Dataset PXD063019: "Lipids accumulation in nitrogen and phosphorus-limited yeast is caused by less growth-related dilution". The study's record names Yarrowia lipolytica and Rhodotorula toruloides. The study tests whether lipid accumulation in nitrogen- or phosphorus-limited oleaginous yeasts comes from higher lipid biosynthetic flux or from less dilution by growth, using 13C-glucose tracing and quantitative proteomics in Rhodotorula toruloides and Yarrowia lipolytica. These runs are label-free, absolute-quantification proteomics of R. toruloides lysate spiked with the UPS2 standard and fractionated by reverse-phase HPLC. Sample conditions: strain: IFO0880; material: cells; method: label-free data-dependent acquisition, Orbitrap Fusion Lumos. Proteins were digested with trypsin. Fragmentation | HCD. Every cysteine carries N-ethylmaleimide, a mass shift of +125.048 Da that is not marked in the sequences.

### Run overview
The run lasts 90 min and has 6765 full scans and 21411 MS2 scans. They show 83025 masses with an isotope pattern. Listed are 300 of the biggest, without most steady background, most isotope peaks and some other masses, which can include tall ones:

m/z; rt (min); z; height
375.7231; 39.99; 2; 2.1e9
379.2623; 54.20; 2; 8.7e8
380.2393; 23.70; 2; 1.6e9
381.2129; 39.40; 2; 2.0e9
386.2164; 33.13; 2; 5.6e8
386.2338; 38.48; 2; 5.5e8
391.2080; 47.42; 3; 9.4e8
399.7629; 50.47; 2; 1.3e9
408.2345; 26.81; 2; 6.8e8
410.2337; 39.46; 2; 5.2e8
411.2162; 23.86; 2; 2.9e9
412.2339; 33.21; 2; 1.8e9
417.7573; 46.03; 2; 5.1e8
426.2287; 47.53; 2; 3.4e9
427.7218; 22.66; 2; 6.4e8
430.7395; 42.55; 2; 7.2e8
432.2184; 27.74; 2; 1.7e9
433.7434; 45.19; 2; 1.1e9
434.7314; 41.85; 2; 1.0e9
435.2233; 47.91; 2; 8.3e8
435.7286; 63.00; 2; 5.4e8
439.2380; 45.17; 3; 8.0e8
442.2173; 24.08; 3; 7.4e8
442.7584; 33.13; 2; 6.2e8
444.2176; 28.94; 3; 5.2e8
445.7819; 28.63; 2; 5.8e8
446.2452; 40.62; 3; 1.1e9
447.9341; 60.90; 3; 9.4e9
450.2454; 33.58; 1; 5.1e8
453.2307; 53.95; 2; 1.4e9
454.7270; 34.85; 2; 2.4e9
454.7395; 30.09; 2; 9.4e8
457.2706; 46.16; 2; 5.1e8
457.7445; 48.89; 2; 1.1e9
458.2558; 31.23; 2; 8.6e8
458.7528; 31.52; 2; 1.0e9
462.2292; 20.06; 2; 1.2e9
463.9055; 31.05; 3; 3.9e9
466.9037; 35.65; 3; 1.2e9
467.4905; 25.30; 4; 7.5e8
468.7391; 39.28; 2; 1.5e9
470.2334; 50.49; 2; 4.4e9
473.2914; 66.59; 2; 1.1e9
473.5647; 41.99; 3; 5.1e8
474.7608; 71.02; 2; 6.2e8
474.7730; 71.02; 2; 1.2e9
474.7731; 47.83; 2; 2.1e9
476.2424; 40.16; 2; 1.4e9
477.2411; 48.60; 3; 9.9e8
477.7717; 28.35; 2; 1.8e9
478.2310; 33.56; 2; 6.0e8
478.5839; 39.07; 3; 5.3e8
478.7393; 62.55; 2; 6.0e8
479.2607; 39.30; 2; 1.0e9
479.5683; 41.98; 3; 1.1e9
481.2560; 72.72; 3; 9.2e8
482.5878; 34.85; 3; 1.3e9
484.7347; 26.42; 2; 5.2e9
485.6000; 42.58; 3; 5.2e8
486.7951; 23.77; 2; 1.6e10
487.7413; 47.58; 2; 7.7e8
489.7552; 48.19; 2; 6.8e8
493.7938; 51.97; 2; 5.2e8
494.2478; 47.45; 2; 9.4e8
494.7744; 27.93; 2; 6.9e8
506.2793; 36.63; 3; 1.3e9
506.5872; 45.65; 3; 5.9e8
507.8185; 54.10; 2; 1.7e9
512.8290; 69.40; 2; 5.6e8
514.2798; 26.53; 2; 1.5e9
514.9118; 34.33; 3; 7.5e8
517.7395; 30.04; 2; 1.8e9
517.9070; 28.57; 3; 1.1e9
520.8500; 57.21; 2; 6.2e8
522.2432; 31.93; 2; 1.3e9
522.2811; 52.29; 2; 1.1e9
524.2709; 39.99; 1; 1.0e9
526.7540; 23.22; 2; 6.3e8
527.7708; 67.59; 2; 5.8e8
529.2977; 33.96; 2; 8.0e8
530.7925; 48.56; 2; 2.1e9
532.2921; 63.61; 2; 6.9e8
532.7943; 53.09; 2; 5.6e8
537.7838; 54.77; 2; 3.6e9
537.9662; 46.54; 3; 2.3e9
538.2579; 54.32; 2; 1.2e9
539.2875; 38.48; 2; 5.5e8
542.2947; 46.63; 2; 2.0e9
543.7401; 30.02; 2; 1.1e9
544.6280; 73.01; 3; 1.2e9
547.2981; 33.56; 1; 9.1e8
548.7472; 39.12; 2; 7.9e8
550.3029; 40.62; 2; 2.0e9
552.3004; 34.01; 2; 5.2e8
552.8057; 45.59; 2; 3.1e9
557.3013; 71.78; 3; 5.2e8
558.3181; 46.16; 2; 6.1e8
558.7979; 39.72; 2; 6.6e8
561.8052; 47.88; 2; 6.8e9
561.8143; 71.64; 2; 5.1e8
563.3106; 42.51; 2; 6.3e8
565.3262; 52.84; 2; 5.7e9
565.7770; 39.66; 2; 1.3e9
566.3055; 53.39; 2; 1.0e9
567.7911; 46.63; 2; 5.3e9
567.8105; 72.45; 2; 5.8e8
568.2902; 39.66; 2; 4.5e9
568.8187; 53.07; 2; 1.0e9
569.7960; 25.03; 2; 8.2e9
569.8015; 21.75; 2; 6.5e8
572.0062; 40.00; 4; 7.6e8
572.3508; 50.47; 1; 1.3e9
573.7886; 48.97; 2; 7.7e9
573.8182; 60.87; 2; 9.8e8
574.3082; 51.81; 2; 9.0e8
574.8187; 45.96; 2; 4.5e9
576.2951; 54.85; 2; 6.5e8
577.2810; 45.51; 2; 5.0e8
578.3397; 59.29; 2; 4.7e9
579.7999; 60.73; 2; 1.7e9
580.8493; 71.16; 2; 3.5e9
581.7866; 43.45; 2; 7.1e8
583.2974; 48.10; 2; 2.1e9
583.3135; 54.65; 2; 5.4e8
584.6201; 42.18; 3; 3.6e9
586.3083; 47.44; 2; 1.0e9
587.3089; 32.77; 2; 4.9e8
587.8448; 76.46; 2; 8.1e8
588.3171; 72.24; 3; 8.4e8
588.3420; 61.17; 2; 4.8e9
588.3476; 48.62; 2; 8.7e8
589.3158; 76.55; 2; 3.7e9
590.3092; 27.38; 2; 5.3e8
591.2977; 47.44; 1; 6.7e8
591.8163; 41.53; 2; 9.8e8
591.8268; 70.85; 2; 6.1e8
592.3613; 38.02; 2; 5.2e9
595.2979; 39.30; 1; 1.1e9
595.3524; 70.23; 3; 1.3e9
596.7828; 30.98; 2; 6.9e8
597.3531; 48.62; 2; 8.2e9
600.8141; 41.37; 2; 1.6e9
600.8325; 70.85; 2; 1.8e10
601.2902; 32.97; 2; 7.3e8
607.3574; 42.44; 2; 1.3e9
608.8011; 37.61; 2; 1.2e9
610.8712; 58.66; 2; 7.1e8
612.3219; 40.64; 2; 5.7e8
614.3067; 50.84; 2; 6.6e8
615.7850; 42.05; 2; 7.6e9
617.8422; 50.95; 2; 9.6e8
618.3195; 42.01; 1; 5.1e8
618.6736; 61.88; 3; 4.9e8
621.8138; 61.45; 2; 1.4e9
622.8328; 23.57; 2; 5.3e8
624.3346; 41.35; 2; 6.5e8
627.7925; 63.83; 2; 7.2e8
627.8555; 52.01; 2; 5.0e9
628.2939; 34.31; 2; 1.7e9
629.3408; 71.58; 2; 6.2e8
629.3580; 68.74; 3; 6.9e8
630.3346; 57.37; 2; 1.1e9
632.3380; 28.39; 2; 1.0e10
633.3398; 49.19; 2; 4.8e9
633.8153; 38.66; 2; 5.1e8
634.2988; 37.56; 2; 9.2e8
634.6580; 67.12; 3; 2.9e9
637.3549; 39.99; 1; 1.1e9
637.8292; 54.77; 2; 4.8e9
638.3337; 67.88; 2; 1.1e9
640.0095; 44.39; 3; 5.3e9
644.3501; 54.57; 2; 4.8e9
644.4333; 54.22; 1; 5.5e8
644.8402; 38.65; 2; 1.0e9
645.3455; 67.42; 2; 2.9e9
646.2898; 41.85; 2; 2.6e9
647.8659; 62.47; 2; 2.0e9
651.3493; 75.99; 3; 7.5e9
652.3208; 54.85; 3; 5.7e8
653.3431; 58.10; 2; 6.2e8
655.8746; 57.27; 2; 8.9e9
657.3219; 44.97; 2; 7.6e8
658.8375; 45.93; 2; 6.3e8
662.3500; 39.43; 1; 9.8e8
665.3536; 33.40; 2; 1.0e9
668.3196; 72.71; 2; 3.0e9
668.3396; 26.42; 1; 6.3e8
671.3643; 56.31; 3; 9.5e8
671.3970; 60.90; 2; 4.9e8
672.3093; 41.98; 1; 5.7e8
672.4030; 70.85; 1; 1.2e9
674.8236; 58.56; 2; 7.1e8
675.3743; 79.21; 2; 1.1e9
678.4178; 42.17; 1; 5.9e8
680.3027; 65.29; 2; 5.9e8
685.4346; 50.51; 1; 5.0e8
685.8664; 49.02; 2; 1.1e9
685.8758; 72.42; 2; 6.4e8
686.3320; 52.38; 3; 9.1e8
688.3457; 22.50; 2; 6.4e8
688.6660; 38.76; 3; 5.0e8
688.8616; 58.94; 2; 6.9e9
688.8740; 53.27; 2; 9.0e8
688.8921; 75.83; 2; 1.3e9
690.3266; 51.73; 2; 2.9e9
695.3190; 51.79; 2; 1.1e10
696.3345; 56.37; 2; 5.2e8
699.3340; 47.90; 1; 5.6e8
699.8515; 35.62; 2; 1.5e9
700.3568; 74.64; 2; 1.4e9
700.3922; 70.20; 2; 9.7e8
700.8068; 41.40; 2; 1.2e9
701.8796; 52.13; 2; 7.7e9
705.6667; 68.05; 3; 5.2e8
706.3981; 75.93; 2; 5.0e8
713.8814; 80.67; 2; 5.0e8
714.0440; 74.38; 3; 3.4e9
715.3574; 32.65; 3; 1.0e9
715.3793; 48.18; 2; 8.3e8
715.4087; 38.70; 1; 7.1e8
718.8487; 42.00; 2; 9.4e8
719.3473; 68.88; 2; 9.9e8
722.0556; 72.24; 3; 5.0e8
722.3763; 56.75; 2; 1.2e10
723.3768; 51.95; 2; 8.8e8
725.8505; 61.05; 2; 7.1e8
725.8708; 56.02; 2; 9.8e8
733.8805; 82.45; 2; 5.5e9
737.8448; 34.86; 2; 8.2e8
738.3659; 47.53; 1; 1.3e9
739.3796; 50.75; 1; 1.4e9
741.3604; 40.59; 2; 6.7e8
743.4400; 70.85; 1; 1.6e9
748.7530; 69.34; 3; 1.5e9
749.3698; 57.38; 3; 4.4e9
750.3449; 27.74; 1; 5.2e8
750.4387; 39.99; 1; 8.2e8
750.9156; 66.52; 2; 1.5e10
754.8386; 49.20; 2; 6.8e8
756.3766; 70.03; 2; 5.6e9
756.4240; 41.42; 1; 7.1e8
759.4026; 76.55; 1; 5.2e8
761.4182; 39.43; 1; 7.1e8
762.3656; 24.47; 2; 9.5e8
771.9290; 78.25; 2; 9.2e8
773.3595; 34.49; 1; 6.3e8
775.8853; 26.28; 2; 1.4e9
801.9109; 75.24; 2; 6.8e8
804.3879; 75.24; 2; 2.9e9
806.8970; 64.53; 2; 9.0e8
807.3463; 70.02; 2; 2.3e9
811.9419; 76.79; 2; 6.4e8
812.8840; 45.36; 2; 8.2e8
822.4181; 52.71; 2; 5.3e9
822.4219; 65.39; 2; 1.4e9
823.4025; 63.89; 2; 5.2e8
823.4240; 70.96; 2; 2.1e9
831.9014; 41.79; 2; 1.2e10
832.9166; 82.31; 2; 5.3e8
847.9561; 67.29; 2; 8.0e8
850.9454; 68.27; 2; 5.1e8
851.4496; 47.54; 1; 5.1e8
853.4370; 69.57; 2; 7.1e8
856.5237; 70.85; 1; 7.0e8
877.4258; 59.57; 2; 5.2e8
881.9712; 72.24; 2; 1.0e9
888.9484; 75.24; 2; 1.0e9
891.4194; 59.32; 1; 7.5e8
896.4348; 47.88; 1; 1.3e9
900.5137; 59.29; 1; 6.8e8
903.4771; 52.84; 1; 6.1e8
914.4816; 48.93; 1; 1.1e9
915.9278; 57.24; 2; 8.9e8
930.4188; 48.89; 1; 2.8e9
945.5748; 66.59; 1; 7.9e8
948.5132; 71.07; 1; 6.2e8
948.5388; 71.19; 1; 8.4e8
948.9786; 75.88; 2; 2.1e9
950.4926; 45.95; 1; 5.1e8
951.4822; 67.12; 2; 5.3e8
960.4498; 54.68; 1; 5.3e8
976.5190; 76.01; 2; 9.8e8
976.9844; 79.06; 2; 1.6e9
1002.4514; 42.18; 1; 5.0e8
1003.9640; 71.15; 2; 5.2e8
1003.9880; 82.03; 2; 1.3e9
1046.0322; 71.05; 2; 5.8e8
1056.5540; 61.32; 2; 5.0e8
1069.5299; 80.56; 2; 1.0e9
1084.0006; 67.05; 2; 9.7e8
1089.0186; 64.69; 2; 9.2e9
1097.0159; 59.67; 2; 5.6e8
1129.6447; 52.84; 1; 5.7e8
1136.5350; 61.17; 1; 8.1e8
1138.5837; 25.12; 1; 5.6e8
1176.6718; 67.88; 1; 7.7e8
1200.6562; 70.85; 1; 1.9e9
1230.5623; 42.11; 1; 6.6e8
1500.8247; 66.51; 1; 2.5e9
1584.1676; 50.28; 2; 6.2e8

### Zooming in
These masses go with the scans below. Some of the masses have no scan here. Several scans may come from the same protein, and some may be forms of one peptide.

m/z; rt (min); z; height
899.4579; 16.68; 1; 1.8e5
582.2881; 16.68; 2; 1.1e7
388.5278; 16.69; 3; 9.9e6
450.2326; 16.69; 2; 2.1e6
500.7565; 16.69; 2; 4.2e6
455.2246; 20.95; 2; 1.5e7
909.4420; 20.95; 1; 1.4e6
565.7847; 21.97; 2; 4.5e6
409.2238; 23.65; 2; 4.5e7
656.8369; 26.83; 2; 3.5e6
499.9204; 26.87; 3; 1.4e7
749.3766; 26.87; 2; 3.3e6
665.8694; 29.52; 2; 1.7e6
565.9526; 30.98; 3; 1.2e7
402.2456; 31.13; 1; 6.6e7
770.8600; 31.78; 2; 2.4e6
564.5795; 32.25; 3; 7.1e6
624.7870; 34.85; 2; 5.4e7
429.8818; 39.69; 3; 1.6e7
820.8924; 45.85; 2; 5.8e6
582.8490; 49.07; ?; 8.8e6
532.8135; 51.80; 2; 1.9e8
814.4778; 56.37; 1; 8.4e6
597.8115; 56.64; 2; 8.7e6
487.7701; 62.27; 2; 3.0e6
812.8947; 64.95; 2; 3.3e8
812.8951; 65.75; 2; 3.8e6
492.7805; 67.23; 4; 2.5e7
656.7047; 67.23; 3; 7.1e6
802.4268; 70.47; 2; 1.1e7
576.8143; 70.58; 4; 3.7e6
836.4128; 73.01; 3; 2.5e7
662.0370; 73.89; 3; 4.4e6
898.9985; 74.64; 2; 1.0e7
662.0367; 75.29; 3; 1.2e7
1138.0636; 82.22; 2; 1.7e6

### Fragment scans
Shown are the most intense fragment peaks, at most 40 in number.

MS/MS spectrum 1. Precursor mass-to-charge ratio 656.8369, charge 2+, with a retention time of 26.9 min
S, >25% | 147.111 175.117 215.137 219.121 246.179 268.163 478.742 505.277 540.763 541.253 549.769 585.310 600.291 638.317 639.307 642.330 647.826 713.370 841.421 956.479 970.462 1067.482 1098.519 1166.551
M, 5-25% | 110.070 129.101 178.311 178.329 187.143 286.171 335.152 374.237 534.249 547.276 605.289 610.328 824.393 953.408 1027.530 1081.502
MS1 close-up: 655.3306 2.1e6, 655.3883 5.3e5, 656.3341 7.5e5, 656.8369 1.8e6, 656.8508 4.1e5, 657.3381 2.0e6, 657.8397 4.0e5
Fragment annotation:
mz,ion
147.111,y1
246.179,y2
374.237,y3
505.277,y4
642.330,y5
713.370,y6
841.421,y7
970.462,y8
1098.519,y9
549.769,y9++
215.137,b2
600.291,b5
1067.482,b9
534.249,b9++
1166.551,b10
129.101,y1-H2O
824.393,y7-NH3
1081.502,y9-NH3
540.763,y9-H2O++
541.253,y9-NH3++
187.143,a2
647.826,precursor-H2O++
110.070,immonium H
Call: LTQEQAHMQVK
Match confidence: 99%
From: Chromatin modification-related protein EAF3 (FGENESH: predicted gene_9.269, A0A0K3CK49)

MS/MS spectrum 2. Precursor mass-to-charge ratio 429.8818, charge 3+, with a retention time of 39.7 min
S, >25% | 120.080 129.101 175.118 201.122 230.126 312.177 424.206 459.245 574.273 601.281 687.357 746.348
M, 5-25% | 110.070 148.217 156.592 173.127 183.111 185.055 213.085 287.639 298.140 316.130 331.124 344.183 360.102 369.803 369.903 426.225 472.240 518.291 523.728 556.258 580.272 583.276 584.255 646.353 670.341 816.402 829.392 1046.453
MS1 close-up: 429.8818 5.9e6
Fragment annotation:
mz,ion
175.118,y1
312.177,y2
156.592,y2++
459.245,y3
230.126,y3++
574.273,y4
287.639,y4++
687.357,y5
344.183,y5++
816.402,y6
1046.453,y8
523.728,y8++
580.272,y9++
472.240,b4
601.281,b5
829.392,b7
556.258,y4-H2O
583.276,b5-H2O
584.255,b5-NH3
424.206,precursor-NH3+++
360.102,internal-DDE
110.070,immonium H
120.080,immonium F
Call: KLDDELDFHR
Match confidence: 99%
From: BY PROTMAP: gi|472581380|gb|EMS19119.1| U3 small nucleolar RNA-associated protein 15 [Rhodosporidium toruloides NP11] gi|647395432|emb|CDR36842.1| RHTO0S02e07536g1_1 [Rhodosporidium toruloides] (FGENESH: predicted gene_8.258, A0A0K3CIS0)

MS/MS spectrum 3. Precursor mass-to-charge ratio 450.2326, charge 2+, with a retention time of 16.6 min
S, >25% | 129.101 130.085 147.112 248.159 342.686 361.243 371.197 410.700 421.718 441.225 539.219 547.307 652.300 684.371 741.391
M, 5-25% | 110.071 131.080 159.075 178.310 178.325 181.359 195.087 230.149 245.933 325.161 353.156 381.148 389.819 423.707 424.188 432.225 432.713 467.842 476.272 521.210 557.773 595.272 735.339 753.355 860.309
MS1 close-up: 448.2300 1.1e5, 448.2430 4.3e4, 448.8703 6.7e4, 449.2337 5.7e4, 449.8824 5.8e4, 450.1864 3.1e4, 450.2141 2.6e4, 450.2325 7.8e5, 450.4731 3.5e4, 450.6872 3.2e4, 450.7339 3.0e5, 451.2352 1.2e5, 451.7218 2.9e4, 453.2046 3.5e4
Fragment annotation:
mz,ion
147.112,y1
248.159,y2
361.243,y3
476.272,y4
547.307,y5
684.371,y6
342.686,y6++
741.391,y7
371.197,y7++
421.718,y8++
159.075,b2
353.156,b4
424.188,b5
539.219,b6
652.300,b7
753.355,b8
129.101,y1-H2O
130.085,y1-NH3
230.149,y2-H2O
521.210,b6-H2O
735.339,b8-H2O
131.080,a2
325.161,a4
441.225,precursor-H2O++
195.087,internal-GH
381.148,internal-GHAD
110.071,immonium H
Call: GTGHADITK
Match confidence: 99%
From: Splicing factor subunit (RHTO0S_08e06524g, A0A061B1M0)

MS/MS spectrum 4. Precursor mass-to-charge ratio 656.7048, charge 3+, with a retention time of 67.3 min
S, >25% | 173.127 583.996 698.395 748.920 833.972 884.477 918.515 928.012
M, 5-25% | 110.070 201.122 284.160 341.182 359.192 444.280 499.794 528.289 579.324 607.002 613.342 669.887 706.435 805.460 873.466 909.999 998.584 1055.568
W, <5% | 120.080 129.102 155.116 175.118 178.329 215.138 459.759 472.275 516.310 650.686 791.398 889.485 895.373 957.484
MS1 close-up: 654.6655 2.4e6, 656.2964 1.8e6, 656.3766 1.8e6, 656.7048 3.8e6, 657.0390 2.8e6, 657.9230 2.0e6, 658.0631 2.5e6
Fragment annotation:
mz,ion
175.118,y1
706.435,y6
918.515,y8
459.759,y8++
1055.568,y9
528.289,y9++
613.342,y11++
669.887,y12++
698.395,y13++
748.920,y14++
805.460,y15++
833.972,y16++
928.012,y18++
201.122,b2
359.192,b4
472.275,b5
284.160,b3-H2O
341.182,b4-H2O
173.127,a2
444.280,a5
215.138,internal-IT
110.070,immonium H
Call: LSTGITGLAVHPDPLHALR
Match confidence: 99%
From: NADH dehydrogenase (Ubiquinone) 1 alpha subcomplex 5 (Rt10032_c01g0039, A0A511K6P8)

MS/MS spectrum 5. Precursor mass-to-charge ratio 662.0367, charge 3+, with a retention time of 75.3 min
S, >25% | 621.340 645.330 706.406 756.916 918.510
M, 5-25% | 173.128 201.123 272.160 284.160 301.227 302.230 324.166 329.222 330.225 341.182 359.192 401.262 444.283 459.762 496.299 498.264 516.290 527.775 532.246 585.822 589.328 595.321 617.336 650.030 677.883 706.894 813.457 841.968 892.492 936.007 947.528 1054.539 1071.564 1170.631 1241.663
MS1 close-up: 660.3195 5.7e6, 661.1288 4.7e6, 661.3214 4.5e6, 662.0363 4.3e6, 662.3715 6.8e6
Relative to scan 4, this peptide measures about 16.00 Da heavier. Recurring here: scan 4's b2, b4, y8 and y8++. Moved by the same mass, divided by the ion's charge: scan 4's y9 to 1071.564, y11++ to 621.340, y12++ to 677.883, y14++ to 756.916, y15++ to 813.457.
Fragment annotation:
mz,ion
496.299,y4
918.510,y8
459.762,y8++
1071.564,y9
1170.631,y10
585.822,y10++
1241.663,y11
621.340,y11++
677.883,y12++
756.916,y14++
813.457,y15++
841.968,y16++
892.492,y17++
936.007,y18++
201.123,b2
359.192,b4
1054.539,y9-NH3
527.775,y9-NH3++
284.160,b3-H2O
341.182,b4-H2O
173.128,a2
272.160,internal-TGI
324.166,internal-AVH(ox)
Call: LSTGITGLAVH(ox)PDPLHALR
Match confidence: 90%
From: NADH dehydrogenase (Ubiquinone) 1 alpha subcomplex 5 (Rt10032_c01g0039, A0A511K6P8)

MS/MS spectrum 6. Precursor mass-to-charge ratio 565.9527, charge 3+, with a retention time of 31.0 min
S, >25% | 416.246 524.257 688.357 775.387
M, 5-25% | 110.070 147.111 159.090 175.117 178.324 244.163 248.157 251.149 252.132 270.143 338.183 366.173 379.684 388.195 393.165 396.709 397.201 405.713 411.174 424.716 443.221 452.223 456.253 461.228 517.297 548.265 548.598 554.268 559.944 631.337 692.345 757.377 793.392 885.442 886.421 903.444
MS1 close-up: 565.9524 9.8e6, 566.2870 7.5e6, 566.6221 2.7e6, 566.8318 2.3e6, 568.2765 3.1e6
Fragment annotation:
mz,ion
147.111,y1
248.157,y2
416.246,y4
517.297,y5
631.337,y6
688.357,y7
775.387,y8
388.195,y8++
903.444,y9
452.223,y9++
411.174,b3
524.257,b4
692.345,b6
793.392,b7
397.201,b7++
461.228,b8++
757.377,y8-H2O
379.684,y8-NH3++
885.442,y9-H2O
886.421,y9-NH3
443.221,y9-H2O++
393.165,b3-H2O
559.944,precursor-H2O+++
251.149,internal-HL
252.132,internal-PAT-H2O
270.143,internal-PAT
110.070,immonium H
159.090,immonium W
Call: WSHLPATQSGNTPATK
Match confidence: 99%
From: Calcium-activated chloride channel-domain containing protein (FGENESH: predicted gene_16.51, A0A0K3CNF5)

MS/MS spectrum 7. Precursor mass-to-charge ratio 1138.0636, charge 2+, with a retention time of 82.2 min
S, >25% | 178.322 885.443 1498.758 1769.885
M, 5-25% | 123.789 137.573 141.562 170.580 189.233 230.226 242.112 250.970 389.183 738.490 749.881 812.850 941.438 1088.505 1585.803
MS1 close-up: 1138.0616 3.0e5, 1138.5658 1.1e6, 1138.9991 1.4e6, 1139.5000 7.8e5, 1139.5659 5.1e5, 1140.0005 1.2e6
Fragment annotation:
mz,ion
941.438,y9
1088.505,y10
1498.758,y14
749.881,y14++
1585.803,y15
1769.885,y17
885.443,y17++
242.112,b3-H2O
389.183,b4-H2O
Call: TASFVPSSPSLIFSGGYDSTVR
Match confidence: 60%
Not ruled out: none of these [40%]
From: BY PROTMAP: gi|472581380|gb|EMS19119.1| U3 small nucleolar RNA-associated protein 15 [Rhodosporidium toruloides NP11] gi|647395432|emb|CDR36842.1| RHTO0S02e07536g1_1 [Rhodosporidium toruloides] (FGENESH: predicted gene_8.258, A0A0K3CIS0), if the peptide is right

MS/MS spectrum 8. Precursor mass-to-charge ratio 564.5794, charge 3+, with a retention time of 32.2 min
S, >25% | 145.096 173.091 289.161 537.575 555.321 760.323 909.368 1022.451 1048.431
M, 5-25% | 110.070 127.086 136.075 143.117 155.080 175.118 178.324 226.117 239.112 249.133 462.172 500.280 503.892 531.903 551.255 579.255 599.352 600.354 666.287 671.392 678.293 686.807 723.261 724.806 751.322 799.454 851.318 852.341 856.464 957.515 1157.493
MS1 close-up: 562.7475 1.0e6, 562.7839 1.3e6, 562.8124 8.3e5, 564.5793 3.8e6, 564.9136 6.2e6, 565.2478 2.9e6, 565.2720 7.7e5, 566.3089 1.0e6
Fragment annotation: -
Call: not identified

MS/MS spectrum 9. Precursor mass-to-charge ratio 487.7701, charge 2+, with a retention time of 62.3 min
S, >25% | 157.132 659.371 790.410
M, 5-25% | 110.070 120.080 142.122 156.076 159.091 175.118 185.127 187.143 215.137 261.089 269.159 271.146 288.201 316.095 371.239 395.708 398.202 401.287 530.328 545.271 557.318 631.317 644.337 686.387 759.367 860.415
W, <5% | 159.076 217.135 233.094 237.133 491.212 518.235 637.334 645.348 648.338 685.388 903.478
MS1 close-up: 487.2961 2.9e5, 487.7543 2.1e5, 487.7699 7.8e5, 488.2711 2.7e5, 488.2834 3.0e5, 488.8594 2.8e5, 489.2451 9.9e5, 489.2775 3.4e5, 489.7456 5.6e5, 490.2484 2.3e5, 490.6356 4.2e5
Fragment annotation:
mz,ion
175.118,y1
288.201,y2
401.287,y3
530.328,y4
659.371,y5
790.410,y6
395.708,y6++
185.127,b2
157.132,a2
233.094,internal-ME-CO
261.089,internal-ME
Call: ALMEELIR
Match confidence: 99%
From: BY PROTMAP: gi|472581380|gb|EMS19119.1| U3 small nucleolar RNA-associated protein 15 [Rhodosporidium toruloides NP11] gi|647395432|emb|CDR36842.1| RHTO0S02e07536g1_1 [Rhodosporidium toruloides] (FGENESH: predicted gene_8.258, A0A0K3CIS0)

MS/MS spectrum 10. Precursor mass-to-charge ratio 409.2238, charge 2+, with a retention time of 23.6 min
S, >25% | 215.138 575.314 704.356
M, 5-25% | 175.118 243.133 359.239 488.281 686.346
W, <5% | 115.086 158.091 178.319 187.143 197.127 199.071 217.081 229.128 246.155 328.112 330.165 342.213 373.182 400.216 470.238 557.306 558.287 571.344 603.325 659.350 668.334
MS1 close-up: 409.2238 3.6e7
Fragment annotation:
mz,ion
175.118,y1
246.155,y2
359.239,y3
488.281,y4
575.314,y5
704.356,y6
243.133,b2
330.165,b3
158.091,y1-NH3
229.128,y2-NH3
342.213,y3-NH3
557.306,y5-H2O
558.287,y5-NH3
686.346,y6-H2O
215.138,a2
400.216,precursor-H2O++
199.071,internal-ES-H2O
217.081,internal-ES
Call: IESELAR
Match confidence: 99%
From: Uncharacterized protein (FGENESH: predicted gene_5.106, A0A0K3CDS1)

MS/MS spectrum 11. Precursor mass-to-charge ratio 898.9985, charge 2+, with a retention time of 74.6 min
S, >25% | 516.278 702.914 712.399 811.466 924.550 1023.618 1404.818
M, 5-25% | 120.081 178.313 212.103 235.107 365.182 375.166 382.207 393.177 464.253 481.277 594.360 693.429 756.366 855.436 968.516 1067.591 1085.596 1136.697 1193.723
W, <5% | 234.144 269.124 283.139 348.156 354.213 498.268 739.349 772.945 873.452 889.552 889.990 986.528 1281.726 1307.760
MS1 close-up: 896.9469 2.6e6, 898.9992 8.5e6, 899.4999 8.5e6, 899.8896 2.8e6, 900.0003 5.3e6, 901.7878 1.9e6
Fragment annotation:
mz,ion
234.144,y2
516.278,y5
712.399,y7
811.466,y8
924.550,y9
1023.618,y10
1136.697,y11
1193.723,y12
1307.760,y13
1404.818,y14
702.914,y14++
235.107,b2
393.177,b4
873.452,b9
986.528,b10
1085.596,b11
1281.726,b13
498.268,y5-H2O
772.945,y16-H2O++
375.166,b4-H2O
756.366,b8-H2O
855.436,b9-H2O
968.516,b10-H2O
1067.591,b11-H2O
365.182,a4
889.990,precursor-H2O++
212.103,internal-PN
269.124,internal-PNG
283.139,internal-PGQ
382.207,internal-PNGL
481.277,internal-PNGLV
594.360,internal-PNGLVL
120.081,immonium F
Call: FSGTPNGLVLVPVPGQSK
Match confidence: 99%
From: Chromatin modification-related protein EAF3 (FGENESH: predicted gene_9.269, A0A0K3CK49)

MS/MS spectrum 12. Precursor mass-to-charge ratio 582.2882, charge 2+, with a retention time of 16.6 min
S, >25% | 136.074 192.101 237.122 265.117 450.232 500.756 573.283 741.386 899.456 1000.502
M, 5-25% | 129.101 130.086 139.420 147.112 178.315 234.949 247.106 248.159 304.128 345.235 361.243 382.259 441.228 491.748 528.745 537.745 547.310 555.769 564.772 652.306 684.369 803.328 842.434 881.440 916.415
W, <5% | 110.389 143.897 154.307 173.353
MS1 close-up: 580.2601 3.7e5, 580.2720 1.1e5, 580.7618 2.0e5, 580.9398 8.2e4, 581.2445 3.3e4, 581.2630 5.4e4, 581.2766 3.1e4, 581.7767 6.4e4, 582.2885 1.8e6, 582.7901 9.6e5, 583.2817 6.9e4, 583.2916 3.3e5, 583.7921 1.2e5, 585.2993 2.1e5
Relative to scan 3, this peptide measures about 264.11 Da heavier. The two peak together, so the shorter may have broken off the longer in the ion source. Shared peaks include scan 3's y1, y2, y3, y5, y6 and y7. Moved by the same mass: scan 3's b6 to 803.328 (b8 here), b7 to 916.415 (b9 here).
Fragment annotation:
mz,ion
147.112,y1
248.159,y2
361.243,y3
547.310,y5
684.369,y6
741.386,y7
842.434,y8
899.456,y9
450.232,y9++
1000.502,y10
500.756,y10++
265.117,b2
803.328,b8
916.415,b9
129.101,y1-H2O
130.086,y1-NH3
881.440,y9-H2O
441.228,y9-H2O++
491.748,y10-H2O++
247.106,b2-H2O
304.128,b3-H2O
237.122,a2
573.283,precursor-H2O++
136.074,immonium Y
Call: YTGTGHADITK
Match confidence: 99%
From: Splicing factor subunit (RHTO0S_08e06524g, A0A061B1M0)

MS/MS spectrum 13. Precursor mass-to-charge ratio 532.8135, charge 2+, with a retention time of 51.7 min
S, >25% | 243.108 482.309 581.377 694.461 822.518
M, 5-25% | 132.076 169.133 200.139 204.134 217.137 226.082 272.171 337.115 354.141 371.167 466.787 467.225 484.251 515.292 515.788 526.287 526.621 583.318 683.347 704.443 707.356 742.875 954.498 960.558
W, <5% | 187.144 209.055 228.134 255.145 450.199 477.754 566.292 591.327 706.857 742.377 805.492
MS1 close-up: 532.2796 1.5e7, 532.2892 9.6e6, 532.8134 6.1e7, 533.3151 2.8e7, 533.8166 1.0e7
Fragment annotation:
mz,ion
272.171,y2
482.309,y4
581.377,y5
694.461,y6
822.518,y7
243.108,b2
371.167,b3
484.251,b4
583.318,b5
255.145,y2-NH3
805.492,y7-NH3
226.082,b2-NH3
354.141,b3-NH3
467.225,b4-NH3
566.292,b5-NH3
Call: NQQLVPLPR
Match confidence: 99%
From: Chromatin modification-related protein EAF3 (FGENESH: predicted gene_9.269, A0A0K3CK49)

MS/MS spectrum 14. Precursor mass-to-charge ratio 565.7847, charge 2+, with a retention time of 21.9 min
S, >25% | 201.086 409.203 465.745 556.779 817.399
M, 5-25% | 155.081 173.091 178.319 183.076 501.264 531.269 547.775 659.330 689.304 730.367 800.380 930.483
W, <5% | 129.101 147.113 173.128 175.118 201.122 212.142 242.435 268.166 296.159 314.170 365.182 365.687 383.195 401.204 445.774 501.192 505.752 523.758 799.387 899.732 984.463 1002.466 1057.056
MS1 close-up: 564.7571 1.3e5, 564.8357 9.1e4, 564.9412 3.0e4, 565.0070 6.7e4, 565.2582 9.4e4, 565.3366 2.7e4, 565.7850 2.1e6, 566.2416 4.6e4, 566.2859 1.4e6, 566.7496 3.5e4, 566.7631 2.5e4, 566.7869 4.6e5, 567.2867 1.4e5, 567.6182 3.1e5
Fragment annotation:
mz,ion
147.113,y1
531.269,y3
659.330,y4
730.367,y5
365.687,y5++
817.399,y6
409.203,y6++
930.483,y7
465.745,y7++
501.264,y8++
201.086,b2
314.170,b3
401.204,b4
984.463,b8
129.101,y1-H2O
799.387,y6-H2O
800.380,y6-NH3
183.076,b2-H2O
296.159,b3-H2O
383.195,b4-H2O
173.091,a2
556.779,precursor-H2O++
173.128,internal-IS-CO
201.122,internal-IS
Call: EAISAQCRK
Match confidence: 99%
From: BY PROTMAP: gi|342321166|gb|EGU13101.1| Amidohydrolase family protein [Rhodotorula glutinis ATCC 204091] (FGENESH: predicted gene_12.210, A0A0K3CKJ7)

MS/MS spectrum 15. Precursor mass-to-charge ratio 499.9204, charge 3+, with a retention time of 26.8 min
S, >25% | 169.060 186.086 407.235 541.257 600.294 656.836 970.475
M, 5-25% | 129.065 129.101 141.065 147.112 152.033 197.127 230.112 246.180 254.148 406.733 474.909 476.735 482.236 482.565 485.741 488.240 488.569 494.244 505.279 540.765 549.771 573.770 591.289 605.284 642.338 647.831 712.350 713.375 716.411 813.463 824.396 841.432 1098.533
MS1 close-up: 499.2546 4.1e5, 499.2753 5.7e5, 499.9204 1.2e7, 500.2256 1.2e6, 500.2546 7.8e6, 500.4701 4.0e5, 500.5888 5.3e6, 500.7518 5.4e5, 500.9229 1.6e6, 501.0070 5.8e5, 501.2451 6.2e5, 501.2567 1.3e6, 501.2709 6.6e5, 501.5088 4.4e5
Against scan 1, the neutral mass is about 185.08 Da heavier. Recurring here: that scan's y2, y4, y5, y6, y7, y8, y9 and y9++.
Fragment annotation:
mz,ion
147.112,y1
246.180,y2
505.279,y4
642.338,y5
713.375,y6
841.432,y7
970.475,y8
485.741,y8++
1098.533,y9
549.771,y9++
600.294,y10++
656.836,y11++
186.086,b2
129.101,y1-H2O
476.735,y8-H2O++
540.765,y9-H2O++
541.257,y9-NH3++
591.289,y10-H2O++
647.831,y11-H2O++
712.350,y12-NH3++
169.060,b2-NH3
494.244,precursor-NH3+++
230.112,internal-TQ
Call: GQLTQEQAHMQVK
Match confidence: 99%
From: Chromatin modification-related protein EAF3 (FGENESH: predicted gene_9.269, A0A0K3CK49)

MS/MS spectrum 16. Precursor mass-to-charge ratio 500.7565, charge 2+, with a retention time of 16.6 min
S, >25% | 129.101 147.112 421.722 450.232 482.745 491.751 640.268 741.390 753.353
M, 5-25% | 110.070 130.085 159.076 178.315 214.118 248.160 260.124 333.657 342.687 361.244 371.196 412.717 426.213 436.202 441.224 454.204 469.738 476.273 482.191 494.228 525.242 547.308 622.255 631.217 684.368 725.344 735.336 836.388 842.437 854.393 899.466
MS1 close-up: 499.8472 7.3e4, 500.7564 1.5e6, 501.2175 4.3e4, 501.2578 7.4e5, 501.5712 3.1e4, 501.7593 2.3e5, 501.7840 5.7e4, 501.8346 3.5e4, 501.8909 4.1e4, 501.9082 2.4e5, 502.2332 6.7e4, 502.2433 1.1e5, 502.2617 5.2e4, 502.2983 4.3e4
Against scan 3, the neutral mass is about 101.05 Da heavier. The two peak together, so the shorter may have broken off the longer in the ion source. Recurring here: scan 3's y3, y4, y5, y6, y6++, y7, y7++ and y8++. Shifted by that mass: scan 3's b2 to 260.124 (b3 here), b4 to 454.204 (b5 here), b5 to 525.242 (b6 here), b6 to 640.268 (b7 here), b7 to 753.353 (b8 here).
Fragment annotation:
mz,ion
147.112,y1
248.160,y2
361.244,y3
476.273,y4
547.308,y5
684.368,y6
342.687,y6++
741.390,y7
371.196,y7++
842.437,y8
421.722,y8++
899.466,y9
450.232,y9++
159.076,b2
260.124,b3
454.204,b5
525.242,b6
640.268,b7
753.353,b8
854.393,b9
129.101,y1-H2O
130.085,y1-NH3
412.717,y8-H2O++
441.224,y9-H2O++
622.255,b7-H2O
735.336,b8-H2O
836.388,b9-H2O
491.751,precursor-H2O++
110.070,immonium H
Call: TGTGHADITK
Match confidence: 99%
From: Splicing factor subunit (RHTO0S_08e06524g, A0A061B1M0)

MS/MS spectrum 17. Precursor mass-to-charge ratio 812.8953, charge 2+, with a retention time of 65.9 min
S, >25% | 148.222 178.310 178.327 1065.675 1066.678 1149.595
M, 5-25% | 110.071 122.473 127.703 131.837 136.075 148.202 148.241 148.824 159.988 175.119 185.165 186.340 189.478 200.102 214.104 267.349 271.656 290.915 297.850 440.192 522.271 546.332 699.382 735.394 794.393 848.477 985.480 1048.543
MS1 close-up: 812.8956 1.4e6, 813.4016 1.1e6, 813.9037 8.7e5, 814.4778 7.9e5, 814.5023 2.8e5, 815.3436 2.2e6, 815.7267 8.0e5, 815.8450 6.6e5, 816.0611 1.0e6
Fragment annotation:
mz,ion
175.119,y1
735.394,y6
848.477,y7
1048.543,y9
1149.595,y10
Call: DTTSATEALQTMVTR
Match confidence: 90%
From: Uncharacterized protein (FGENESH: predicted gene_5.106, A0A0K3CDS1)

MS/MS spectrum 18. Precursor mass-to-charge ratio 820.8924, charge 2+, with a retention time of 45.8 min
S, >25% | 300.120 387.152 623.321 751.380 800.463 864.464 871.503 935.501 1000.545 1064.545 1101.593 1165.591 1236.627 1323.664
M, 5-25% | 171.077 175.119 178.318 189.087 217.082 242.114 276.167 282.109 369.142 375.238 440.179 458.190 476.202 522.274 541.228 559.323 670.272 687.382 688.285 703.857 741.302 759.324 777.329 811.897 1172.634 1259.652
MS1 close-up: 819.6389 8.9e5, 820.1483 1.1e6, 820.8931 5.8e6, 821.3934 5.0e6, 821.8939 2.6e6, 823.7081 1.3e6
Relative to scan 17, the neutral mass is about 15.99 Da heavier. Recurring here: scan 17's y1. Shifted by that mass: scan 17's y6 to 751.380, y7 to 864.464, y9 to 1064.545, y10 to 1165.591.
Fragment annotation:
mz,ion
175.119,y1
276.167,y2
375.238,y3
522.274,y4
623.321,y5
751.380,y6
864.464,y7
935.501,y8
1064.545,y9
1165.591,y10
1236.627,y11
1323.664,y12
217.082,b2
476.202,b5
777.329,b8
559.323,y5-CH4SO
687.382,y6-CH4SO
800.463,y7-CH4SO
871.503,y8-CH4SO
1000.545,y9-CH4SO
1101.593,y10-CH4SO
1172.634,y11-CH4SO
703.857,y13-H2O++
300.120,b3-H2O
387.152,b4-H2O
458.190,b5-H2O
688.285,b7-H2O
759.324,b8-H2O
189.087,a2
811.897,precursor-H2O++
Call: DTTSATEALQTM(ox)VTR
Match confidence: 99%
From: Uncharacterized protein (FGENESH: predicted gene_5.106, A0A0K3CDS1)

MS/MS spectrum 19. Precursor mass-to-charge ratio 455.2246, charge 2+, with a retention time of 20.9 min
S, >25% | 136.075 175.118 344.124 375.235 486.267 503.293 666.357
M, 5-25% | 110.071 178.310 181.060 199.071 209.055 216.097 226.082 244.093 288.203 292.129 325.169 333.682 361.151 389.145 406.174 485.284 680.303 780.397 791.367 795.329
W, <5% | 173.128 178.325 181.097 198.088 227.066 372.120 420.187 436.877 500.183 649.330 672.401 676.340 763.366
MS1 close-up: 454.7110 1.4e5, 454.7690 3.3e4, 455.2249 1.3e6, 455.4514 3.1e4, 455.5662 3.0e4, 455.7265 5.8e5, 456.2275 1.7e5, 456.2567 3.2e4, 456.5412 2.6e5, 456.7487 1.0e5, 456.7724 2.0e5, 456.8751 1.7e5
Fragment annotation:
mz,ion
175.118,y1
288.203,y2
375.235,y3
503.293,y4
666.357,y5
333.682,y5++
780.397,y6
244.093,b2
485.284,y4-H2O
486.267,y4-NH3
649.330,y5-NH3
325.169,y5-NH3++
763.366,y6-NH3
226.082,b2-H2O
227.066,b2-NH3
389.145,b3-H2O
216.097,a2
292.129,internal-YQ
406.174,internal-NYQ
136.075,immonium Y
Call: ENYQSIR
Match confidence: 95%
From: BY PROTMAP: gi|342321166|gb|EGU13101.1| Amidohydrolase family protein [Rhodotorula glutinis ATCC 204091] (FGENESH: predicted gene_12.210, A0A0K3CKJ7)

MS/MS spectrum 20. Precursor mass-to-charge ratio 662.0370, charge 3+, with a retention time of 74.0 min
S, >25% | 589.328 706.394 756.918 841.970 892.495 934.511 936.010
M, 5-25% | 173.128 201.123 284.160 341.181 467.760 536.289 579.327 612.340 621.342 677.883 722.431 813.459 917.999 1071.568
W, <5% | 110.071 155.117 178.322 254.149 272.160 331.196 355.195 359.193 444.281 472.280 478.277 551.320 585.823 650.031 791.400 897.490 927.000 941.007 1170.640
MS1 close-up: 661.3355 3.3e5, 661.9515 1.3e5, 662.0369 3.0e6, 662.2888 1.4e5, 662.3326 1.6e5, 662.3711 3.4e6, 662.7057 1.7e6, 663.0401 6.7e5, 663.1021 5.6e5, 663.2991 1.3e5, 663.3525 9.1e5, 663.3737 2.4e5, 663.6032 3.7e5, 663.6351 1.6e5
The same precursor as scan 5. A modification may sit on another residue here, which would move the fragments between the two sites. Recurring here: that scan's y10++, y11++, y12++, y14++, y15++, y16++, y17++ and y18++.
Fragment annotation:
mz,ion
722.431,y6
934.511,y8
467.760,y8++
1071.568,y9
536.289,y9++
1170.640,y10
585.823,y10++
621.342,y11++
677.883,y12++
706.394,y13++
756.918,y14++
813.459,y15++
841.970,y16++
892.495,y17++
936.010,y18++
201.123,b2
359.193,b4
472.280,b5
927.000,y18-H2O++
284.160,b3-H2O
341.181,b4-H2O
612.340,b7-H2O
173.128,a2
331.196,a4
444.281,a5
254.149,internal-TGI-H2O
272.160,internal-TGI
110.071,immonium H
Call: LSTGITGLAVHPDPLH(ox)ALR
Match confidence: 65%
Not ruled out: LSTGITGLAVHPDP(ox)LHALR [10%]; none of these [25%]
From: NADH dehydrogenase (Ubiquinone) 1 alpha subcomplex 5 (Rt10032_c01g0039, A0A511K6P8), if the peptide is right

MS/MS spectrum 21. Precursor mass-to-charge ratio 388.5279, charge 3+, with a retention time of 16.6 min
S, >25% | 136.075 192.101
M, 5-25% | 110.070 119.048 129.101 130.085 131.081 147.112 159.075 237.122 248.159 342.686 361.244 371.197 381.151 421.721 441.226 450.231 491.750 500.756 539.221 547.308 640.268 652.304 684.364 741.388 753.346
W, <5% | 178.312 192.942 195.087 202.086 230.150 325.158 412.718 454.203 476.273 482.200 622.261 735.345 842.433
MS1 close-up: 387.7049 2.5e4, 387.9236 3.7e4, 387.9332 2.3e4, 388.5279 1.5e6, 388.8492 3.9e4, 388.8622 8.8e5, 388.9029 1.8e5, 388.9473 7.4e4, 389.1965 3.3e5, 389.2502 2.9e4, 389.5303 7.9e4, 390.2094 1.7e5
The same neutral mass as scan 12, in a different charge state and at about the same time. Shared peaks include scan 12's y2, y3, y5, y6, y7, y8, y9++ and y10++.
Fragment annotation:
mz,ion
147.112,y1
248.159,y2
361.244,y3
476.273,y4
547.308,y5
684.364,y6
342.686,y6++
741.388,y7
371.197,y7++
842.433,y8
421.721,y8++
450.231,y9++
500.756,y10++
129.101,y1-H2O
130.085,y1-NH3
230.150,y2-H2O
412.718,y8-H2O++
441.226,y9-H2O++
491.750,y10-H2O++
237.122,a2
131.081,internal-TG-CO
159.075,internal-TG
195.087,internal-GH
381.151,internal-GHAD
110.070,immonium H
136.075,immonium Y
Call: YTGTGHADITK
Match confidence: 99%
From: Splicing factor subunit (RHTO0S_08e06524g, A0A061B1M0)

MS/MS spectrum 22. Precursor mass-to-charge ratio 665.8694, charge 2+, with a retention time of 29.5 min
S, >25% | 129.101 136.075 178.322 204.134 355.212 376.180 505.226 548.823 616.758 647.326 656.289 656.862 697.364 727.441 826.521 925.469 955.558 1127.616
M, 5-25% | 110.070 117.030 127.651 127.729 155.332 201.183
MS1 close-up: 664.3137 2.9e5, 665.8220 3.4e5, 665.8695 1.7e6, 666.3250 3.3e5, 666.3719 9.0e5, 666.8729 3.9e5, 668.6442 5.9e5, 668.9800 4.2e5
Fragment annotation:
mz,ion
204.134,y2
376.180,y4
505.226,y5
727.441,b7
826.521,b8
955.558,b9
1127.616,b11
129.101,y1-H2O
656.862,precursor-H2O++
Call: RTTAVVVVEGDGK
Match confidence: 90%
From: Uncharacterized protein (FGENESH: predicted gene_5.106, A0A0K3CDS1)

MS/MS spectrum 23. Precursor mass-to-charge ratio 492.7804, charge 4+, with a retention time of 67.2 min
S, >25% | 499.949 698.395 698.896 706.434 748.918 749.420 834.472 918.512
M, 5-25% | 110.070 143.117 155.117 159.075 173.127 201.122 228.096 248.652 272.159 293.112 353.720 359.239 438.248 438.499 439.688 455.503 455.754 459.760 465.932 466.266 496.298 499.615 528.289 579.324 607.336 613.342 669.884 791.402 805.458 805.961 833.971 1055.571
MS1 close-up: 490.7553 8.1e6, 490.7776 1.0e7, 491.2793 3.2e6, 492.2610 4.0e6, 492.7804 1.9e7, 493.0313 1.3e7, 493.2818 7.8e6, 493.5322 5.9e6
The same neutral mass as scan 4, at another charge and at about the same time. Shared peaks include that scan's y9, y9++, y11++, y12++, y13++, y14++, y15++ and y16++.
Fragment annotation:
mz,ion
359.239,y3
496.298,y4
248.652,y4++
706.434,y6
353.720,y6++
918.512,y8
459.760,y8++
1055.571,y9
528.289,y9++
613.342,y11++
669.884,y12++
698.395,y13++
465.932,y13+++
748.918,y14++
499.615,y14+++
805.458,y15++
833.971,y16++
201.122,b2
173.127,a2
159.075,internal-TG
272.159,internal-TGI
110.070,immonium H
466.266,y13+++ 13C
499.949,y14+++ 13C
698.896,y13++ 13C
749.420,y14++ 13C
805.961,y15++ 13C
834.472,y16++ 13C
Call: LSTGITGLAVHPDPLHALR
Match confidence: 99%
From: NADH dehydrogenase (Ubiquinone) 1 alpha subcomplex 5 (Rt10032_c01g0039, A0A511K6P8)

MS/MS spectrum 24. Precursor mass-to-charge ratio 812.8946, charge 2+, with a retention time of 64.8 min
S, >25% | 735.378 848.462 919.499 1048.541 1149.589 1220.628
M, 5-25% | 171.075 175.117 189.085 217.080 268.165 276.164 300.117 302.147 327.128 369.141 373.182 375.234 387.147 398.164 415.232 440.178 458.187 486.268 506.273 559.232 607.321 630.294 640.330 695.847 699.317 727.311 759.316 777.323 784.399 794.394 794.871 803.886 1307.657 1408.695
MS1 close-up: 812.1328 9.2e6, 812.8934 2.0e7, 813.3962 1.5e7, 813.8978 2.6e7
The same precursor as scan 17. Shared peaks include scan 17's y1, y6, y7, y9 and y10.
Fragment annotation:
mz,ion
175.117,y1
276.164,y2
375.234,y3
506.273,y4
607.321,y5
735.378,y6
848.462,y7
919.499,y8
1048.541,y9
1149.589,y10
1220.628,y11
1307.657,y12
1408.695,y13
217.080,b2
777.323,b8
695.847,y13-H2O++
300.117,b3-H2O
387.147,b4-H2O
458.187,b5-H2O
559.232,b6-H2O
759.316,b8-H2O
189.085,a2
803.886,precursor-H2O++
Call: DTTSATEALQTMVTR
Match confidence: 99%
From: Uncharacterized protein (FGENESH: predicted gene_5.106, A0A0K3CDS1)

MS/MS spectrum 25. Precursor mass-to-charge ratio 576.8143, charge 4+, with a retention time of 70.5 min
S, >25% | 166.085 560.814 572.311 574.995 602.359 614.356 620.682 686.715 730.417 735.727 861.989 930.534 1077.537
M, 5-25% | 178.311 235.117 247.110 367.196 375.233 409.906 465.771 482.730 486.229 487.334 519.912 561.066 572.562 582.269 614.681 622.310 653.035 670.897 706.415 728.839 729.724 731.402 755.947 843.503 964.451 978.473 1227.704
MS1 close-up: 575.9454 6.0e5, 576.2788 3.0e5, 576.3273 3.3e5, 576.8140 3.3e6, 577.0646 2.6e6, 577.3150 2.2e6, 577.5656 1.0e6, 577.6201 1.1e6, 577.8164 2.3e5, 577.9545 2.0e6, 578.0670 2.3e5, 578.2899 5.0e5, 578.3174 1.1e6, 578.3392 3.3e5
Fragment annotation:
mz,ion
487.334,y4
602.359,y5
730.417,y6
843.503,y7
930.534,y8
465.771,y8++
1227.704,y11
614.356,y11++
409.906,y11+++
670.897,y12++
706.415,y13++
755.947,y14++
861.989,y16++
574.995,y16+++
620.682,y17+++
653.035,y18+++
686.715,y19+++
735.727,y20+++
247.110,b2
582.269,b5
964.451,b9
482.730,b9++
1077.537,b10
622.310,b12-H2O++
560.814,precursor-CH4SO++++
572.311,precursor-H2O++++
572.562,precursor-NH3++++
235.117,internal-PH
561.066,precursor-CH4SO++++ 13C
Call: VM(ox)TPHPDVALPSLSIQDALRK
Match confidence: 99%
From: Uncharacterized protein (FGENESH: predicted gene_5.106, A0A0K3CDS1)

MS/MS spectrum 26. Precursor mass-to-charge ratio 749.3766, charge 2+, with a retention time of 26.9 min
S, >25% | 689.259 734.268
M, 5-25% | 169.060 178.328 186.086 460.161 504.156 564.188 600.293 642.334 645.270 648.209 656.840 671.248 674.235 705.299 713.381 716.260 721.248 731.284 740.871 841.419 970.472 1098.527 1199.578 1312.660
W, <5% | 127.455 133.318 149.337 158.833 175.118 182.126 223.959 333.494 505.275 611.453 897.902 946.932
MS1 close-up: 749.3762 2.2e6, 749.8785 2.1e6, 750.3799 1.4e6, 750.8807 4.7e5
The same neutral mass as scan 15, in a different charge state and at about the same time. Recurring here: scan 15's y4, y5, y6, y7, y8, y9, y10++ and y11++.
Fragment annotation:
mz,ion
505.275,y4
642.334,y5
713.381,y6
841.419,y7
970.472,y8
1098.527,y9
1199.578,y10
600.293,y10++
1312.660,y11
656.840,y11++
186.086,b2
169.060,b2-NH3
Call: GQLTQEQAHMQVK
Match confidence: 99%
From: Chromatin modification-related protein EAF3 (FGENESH: predicted gene_9.269, A0A0K3CK49)

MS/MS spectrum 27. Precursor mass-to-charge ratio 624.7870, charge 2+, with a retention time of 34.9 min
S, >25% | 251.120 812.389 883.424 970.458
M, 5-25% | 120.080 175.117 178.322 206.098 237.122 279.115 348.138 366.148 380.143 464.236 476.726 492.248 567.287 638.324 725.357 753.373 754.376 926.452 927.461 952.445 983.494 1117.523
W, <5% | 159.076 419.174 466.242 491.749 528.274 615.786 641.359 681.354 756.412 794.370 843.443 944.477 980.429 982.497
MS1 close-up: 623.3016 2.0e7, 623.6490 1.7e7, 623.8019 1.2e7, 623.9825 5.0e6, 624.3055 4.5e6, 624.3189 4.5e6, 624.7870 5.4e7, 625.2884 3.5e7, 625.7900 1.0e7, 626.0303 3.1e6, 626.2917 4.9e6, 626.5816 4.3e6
Fragment annotation:
mz,ion
175.117,y1
466.242,y3
567.287,y4
638.324,y5
725.357,y6
812.389,y7
883.424,y8
970.458,y9
1117.523,y10
279.115,b2
366.148,b3
794.370,y7-H2O
952.445,y9-H2O
476.726,y9-H2O++
348.138,b3-H2O
419.174,b4-H2O
251.120,a2
615.786,precursor-H2O++
159.076,internal-SA
120.080,immonium F
Call: MFSASSATYQR
Match confidence: 99%
From: Chromatin modification-related protein EAF6 (RHTO0S_01e05864g, A0A061ADW2)

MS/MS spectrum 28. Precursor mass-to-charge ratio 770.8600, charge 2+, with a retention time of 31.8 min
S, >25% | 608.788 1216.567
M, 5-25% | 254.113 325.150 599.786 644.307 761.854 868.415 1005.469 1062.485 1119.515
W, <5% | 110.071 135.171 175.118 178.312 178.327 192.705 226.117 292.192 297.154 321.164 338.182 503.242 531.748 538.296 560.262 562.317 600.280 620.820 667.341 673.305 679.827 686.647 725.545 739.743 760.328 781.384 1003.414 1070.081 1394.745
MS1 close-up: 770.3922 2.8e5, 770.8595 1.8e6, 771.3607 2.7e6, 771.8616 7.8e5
Fragment annotation:
mz,ion
175.118,y1
338.182,y2
538.296,y4
667.341,y5
781.384,y6
868.415,y7
1005.469,y8
503.242,y8++
1062.485,y9
531.748,y9++
1119.515,y10
560.262,y10++
1216.567,y11
608.788,y11++
644.307,y12++
679.827,y13++
254.113,b3
325.150,b4
673.305,b8
760.328,b9
1003.414,b11
599.786,y11-H2O++
600.280,y11-NH3++
226.117,a3
297.154,a4
761.854,precursor-H2O++
110.071,immonium H
Call: (pyro)-QAAAPGGHSNESLYR
Match confidence: 99%
From: Chromatin modification-related protein EAF3 (FGENESH: predicted gene_9.269, A0A0K3CK49)

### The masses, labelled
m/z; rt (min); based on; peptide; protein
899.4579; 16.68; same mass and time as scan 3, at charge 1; GTGHADITK; Splicing factor subunit (A0A061B1M0)
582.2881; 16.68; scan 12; YTGTGHADITK; Splicing factor subunit (A0A061B1M0)
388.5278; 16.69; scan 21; YTGTGHADITK; Splicing factor subunit (A0A061B1M0)
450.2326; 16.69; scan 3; GTGHADITK; Splicing factor subunit (A0A061B1M0)
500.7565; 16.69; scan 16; TGTGHADITK; Splicing factor subunit (A0A061B1M0)
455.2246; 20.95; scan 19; ENYQSIR; BY PROTMAP: gi|342321166|gb|EGU13101.1| Amidohydrolase family protein [Rhodotorula glutinis ATCC 204091] (A0A0K3CKJ7)
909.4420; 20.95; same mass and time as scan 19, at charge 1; ENYQSIR; BY PROTMAP: gi|342321166|gb|EGU13101.1| Amidohydrolase family protein [Rhodotorula glutinis ATCC 204091] (A0A0K3CKJ7)
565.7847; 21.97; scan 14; EAISAQCRK; BY PROTMAP: gi|342321166|gb|EGU13101.1| Amidohydrolase family protein [Rhodotorula glutinis ATCC 204091] (A0A0K3CKJ7)
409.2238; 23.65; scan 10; IESELAR; Uncharacterized protein (A0A0K3CDS1)
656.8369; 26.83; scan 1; LTQEQAHMQVK; Chromatin modification-related protein EAF3 (A0A0K3CK49)
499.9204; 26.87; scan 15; GQLTQEQAHMQVK; Chromatin modification-related protein EAF3 (A0A0K3CK49)
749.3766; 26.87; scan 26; GQLTQEQAHMQVK; Chromatin modification-related protein EAF3 (A0A0K3CK49)
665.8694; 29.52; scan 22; RTTAVVVVEGDGK; Uncharacterized protein (A0A0K3CDS1)
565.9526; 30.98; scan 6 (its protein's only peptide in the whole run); WSHLPATQSGNTPATK; Calcium-activated chloride channel-domain containing protein (A0A0K3CNF5) (rests on one peptide)
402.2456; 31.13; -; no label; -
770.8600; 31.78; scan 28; (pyro)-QAAAPGGHSNESLYR; Chromatin modification-related protein EAF3 (A0A0K3CK49)
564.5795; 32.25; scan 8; no label; -
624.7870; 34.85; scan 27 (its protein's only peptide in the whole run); MFSASSATYQR; Chromatin modification-related protein EAF6 (A0A061ADW2) (rests on one peptide)
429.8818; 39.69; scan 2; KLDDELDFHR; BY PROTMAP: gi|472581380|gb|EMS19119.1| U3 small nucleolar RNA-associated protein 15 [Rhodosporidium toruloides NP11] gi|647395432|emb|CDR36842.1| RHTO0S02e07536g1_1 [Rhodosporidium toruloides] (A0A0K3CIS0)
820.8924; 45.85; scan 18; DTTSATEALQTM(ox)VTR; Uncharacterized protein (A0A0K3CDS1)
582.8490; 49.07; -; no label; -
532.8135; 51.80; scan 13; NQQLVPLPR; Chromatin modification-related protein EAF3 (A0A0K3CK49)
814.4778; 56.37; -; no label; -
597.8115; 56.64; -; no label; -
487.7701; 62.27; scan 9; ALMEELIR; BY PROTMAP: gi|472581380|gb|EMS19119.1| U3 small nucleolar RNA-associated protein 15 [Rhodosporidium toruloides NP11] gi|647395432|emb|CDR36842.1| RHTO0S02e07536g1_1 [Rhodosporidium toruloides] (A0A0K3CIS0)
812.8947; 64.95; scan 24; DTTSATEALQTMVTR; Uncharacterized protein (A0A0K3CDS1)
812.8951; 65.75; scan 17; DTTSATEALQTMVTR; Uncharacterized protein (A0A0K3CDS1)
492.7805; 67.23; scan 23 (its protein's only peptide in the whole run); LSTGITGLAVHPDPLHALR; NADH dehydrogenase (Ubiquinone) 1 alpha subcomplex 5 (A0A511K6P8) (rests on one peptide)
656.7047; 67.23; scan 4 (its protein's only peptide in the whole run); LSTGITGLAVHPDPLHALR; NADH dehydrogenase (Ubiquinone) 1 alpha subcomplex 5 (A0A511K6P8) (rests on one peptide)
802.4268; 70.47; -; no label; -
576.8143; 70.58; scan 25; VM(ox)TPHPDVALPSLSIQDALRK; Uncharacterized protein (A0A0K3CDS1)
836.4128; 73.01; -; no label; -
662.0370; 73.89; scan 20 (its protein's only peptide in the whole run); LSTGITGLAVHPDPLH(ox)ALR (uncertain); NADH dehydrogenase (Ubiquinone) 1 alpha subcomplex 5 (A0A511K6P8), if the peptide is right (rests on one peptide)
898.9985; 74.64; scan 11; FSGTPNGLVLVPVPGQSK; Chromatin modification-related protein EAF3 (A0A0K3CK49)
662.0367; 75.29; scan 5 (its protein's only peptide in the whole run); LSTGITGLAVH(ox)PDPLHALR; NADH dehydrogenase (Ubiquinone) 1 alpha subcomplex 5 (A0A511K6P8) (rests on one peptide)
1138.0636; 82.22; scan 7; TASFVPSSPSLIFSGGYDSTVR (uncertain); BY PROTMAP: gi|472581380|gb|EMS19119.1| U3 small nucleolar RNA-associated protein 15 [Rhodosporidium toruloides NP11] gi|647395432|emb|CDR36842.1| RHTO0S02e07536g1_1 [Rhodosporidium toruloides] (A0A0K3CIS0), if the peptide is right

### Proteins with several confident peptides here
- Scans 1, 11, 13, 15, 26 and 28: 5 peptides of Chromatin modification-related protein EAF3 (FGENESH: predicted gene_9.269, A0A0K3CK49). These scans cover residues 494-506, 659-673, 690-707 and 1105-1113 of its 1250 residues.
- Scans 2 and 9: 2 peptides of BY PROTMAP: gi|472581380|gb|EMS19119.1| U3 small nucleolar RNA-associated protein 15 [Rhodosporidium toruloides NP11] gi|647395432|emb|CDR36842.1| RHTO0S02e07536g1_1 [Rhodosporidium toruloides] (FGENESH: predicted gene_8.258, A0A0K3CIS0). These scans cover residues 451-458 and 525-534 of its 555 residues. Scan 7 may belong here too.
- Scans 3, 12, 16 and 21: 3 peptides of Splicing factor subunit (RHTO0S_08e06524g, A0A061B1M0). These scans cover residues 19-29 of its 86 residues.
- Scans 10, 17, 18, 22, 24 and 25: 4 peptides of Uncharacterized protein (FGENESH: predicted gene_5.106, A0A0K3CDS1). These scans cover residues 866-872, 977-991, 1100-1112 and 1142-1162 of its 1559 residues.
- Scans 14 and 19: 2 peptides of BY PROTMAP: gi|342321166|gb|EGU13101.1| Amidohydrolase family protein [Rhodotorula glutinis ATCC 204091] (FGENESH: predicted gene_12.210, A0A0K3CKJ7). These scans cover residues 213-221 and 254-260 of its 938 residues.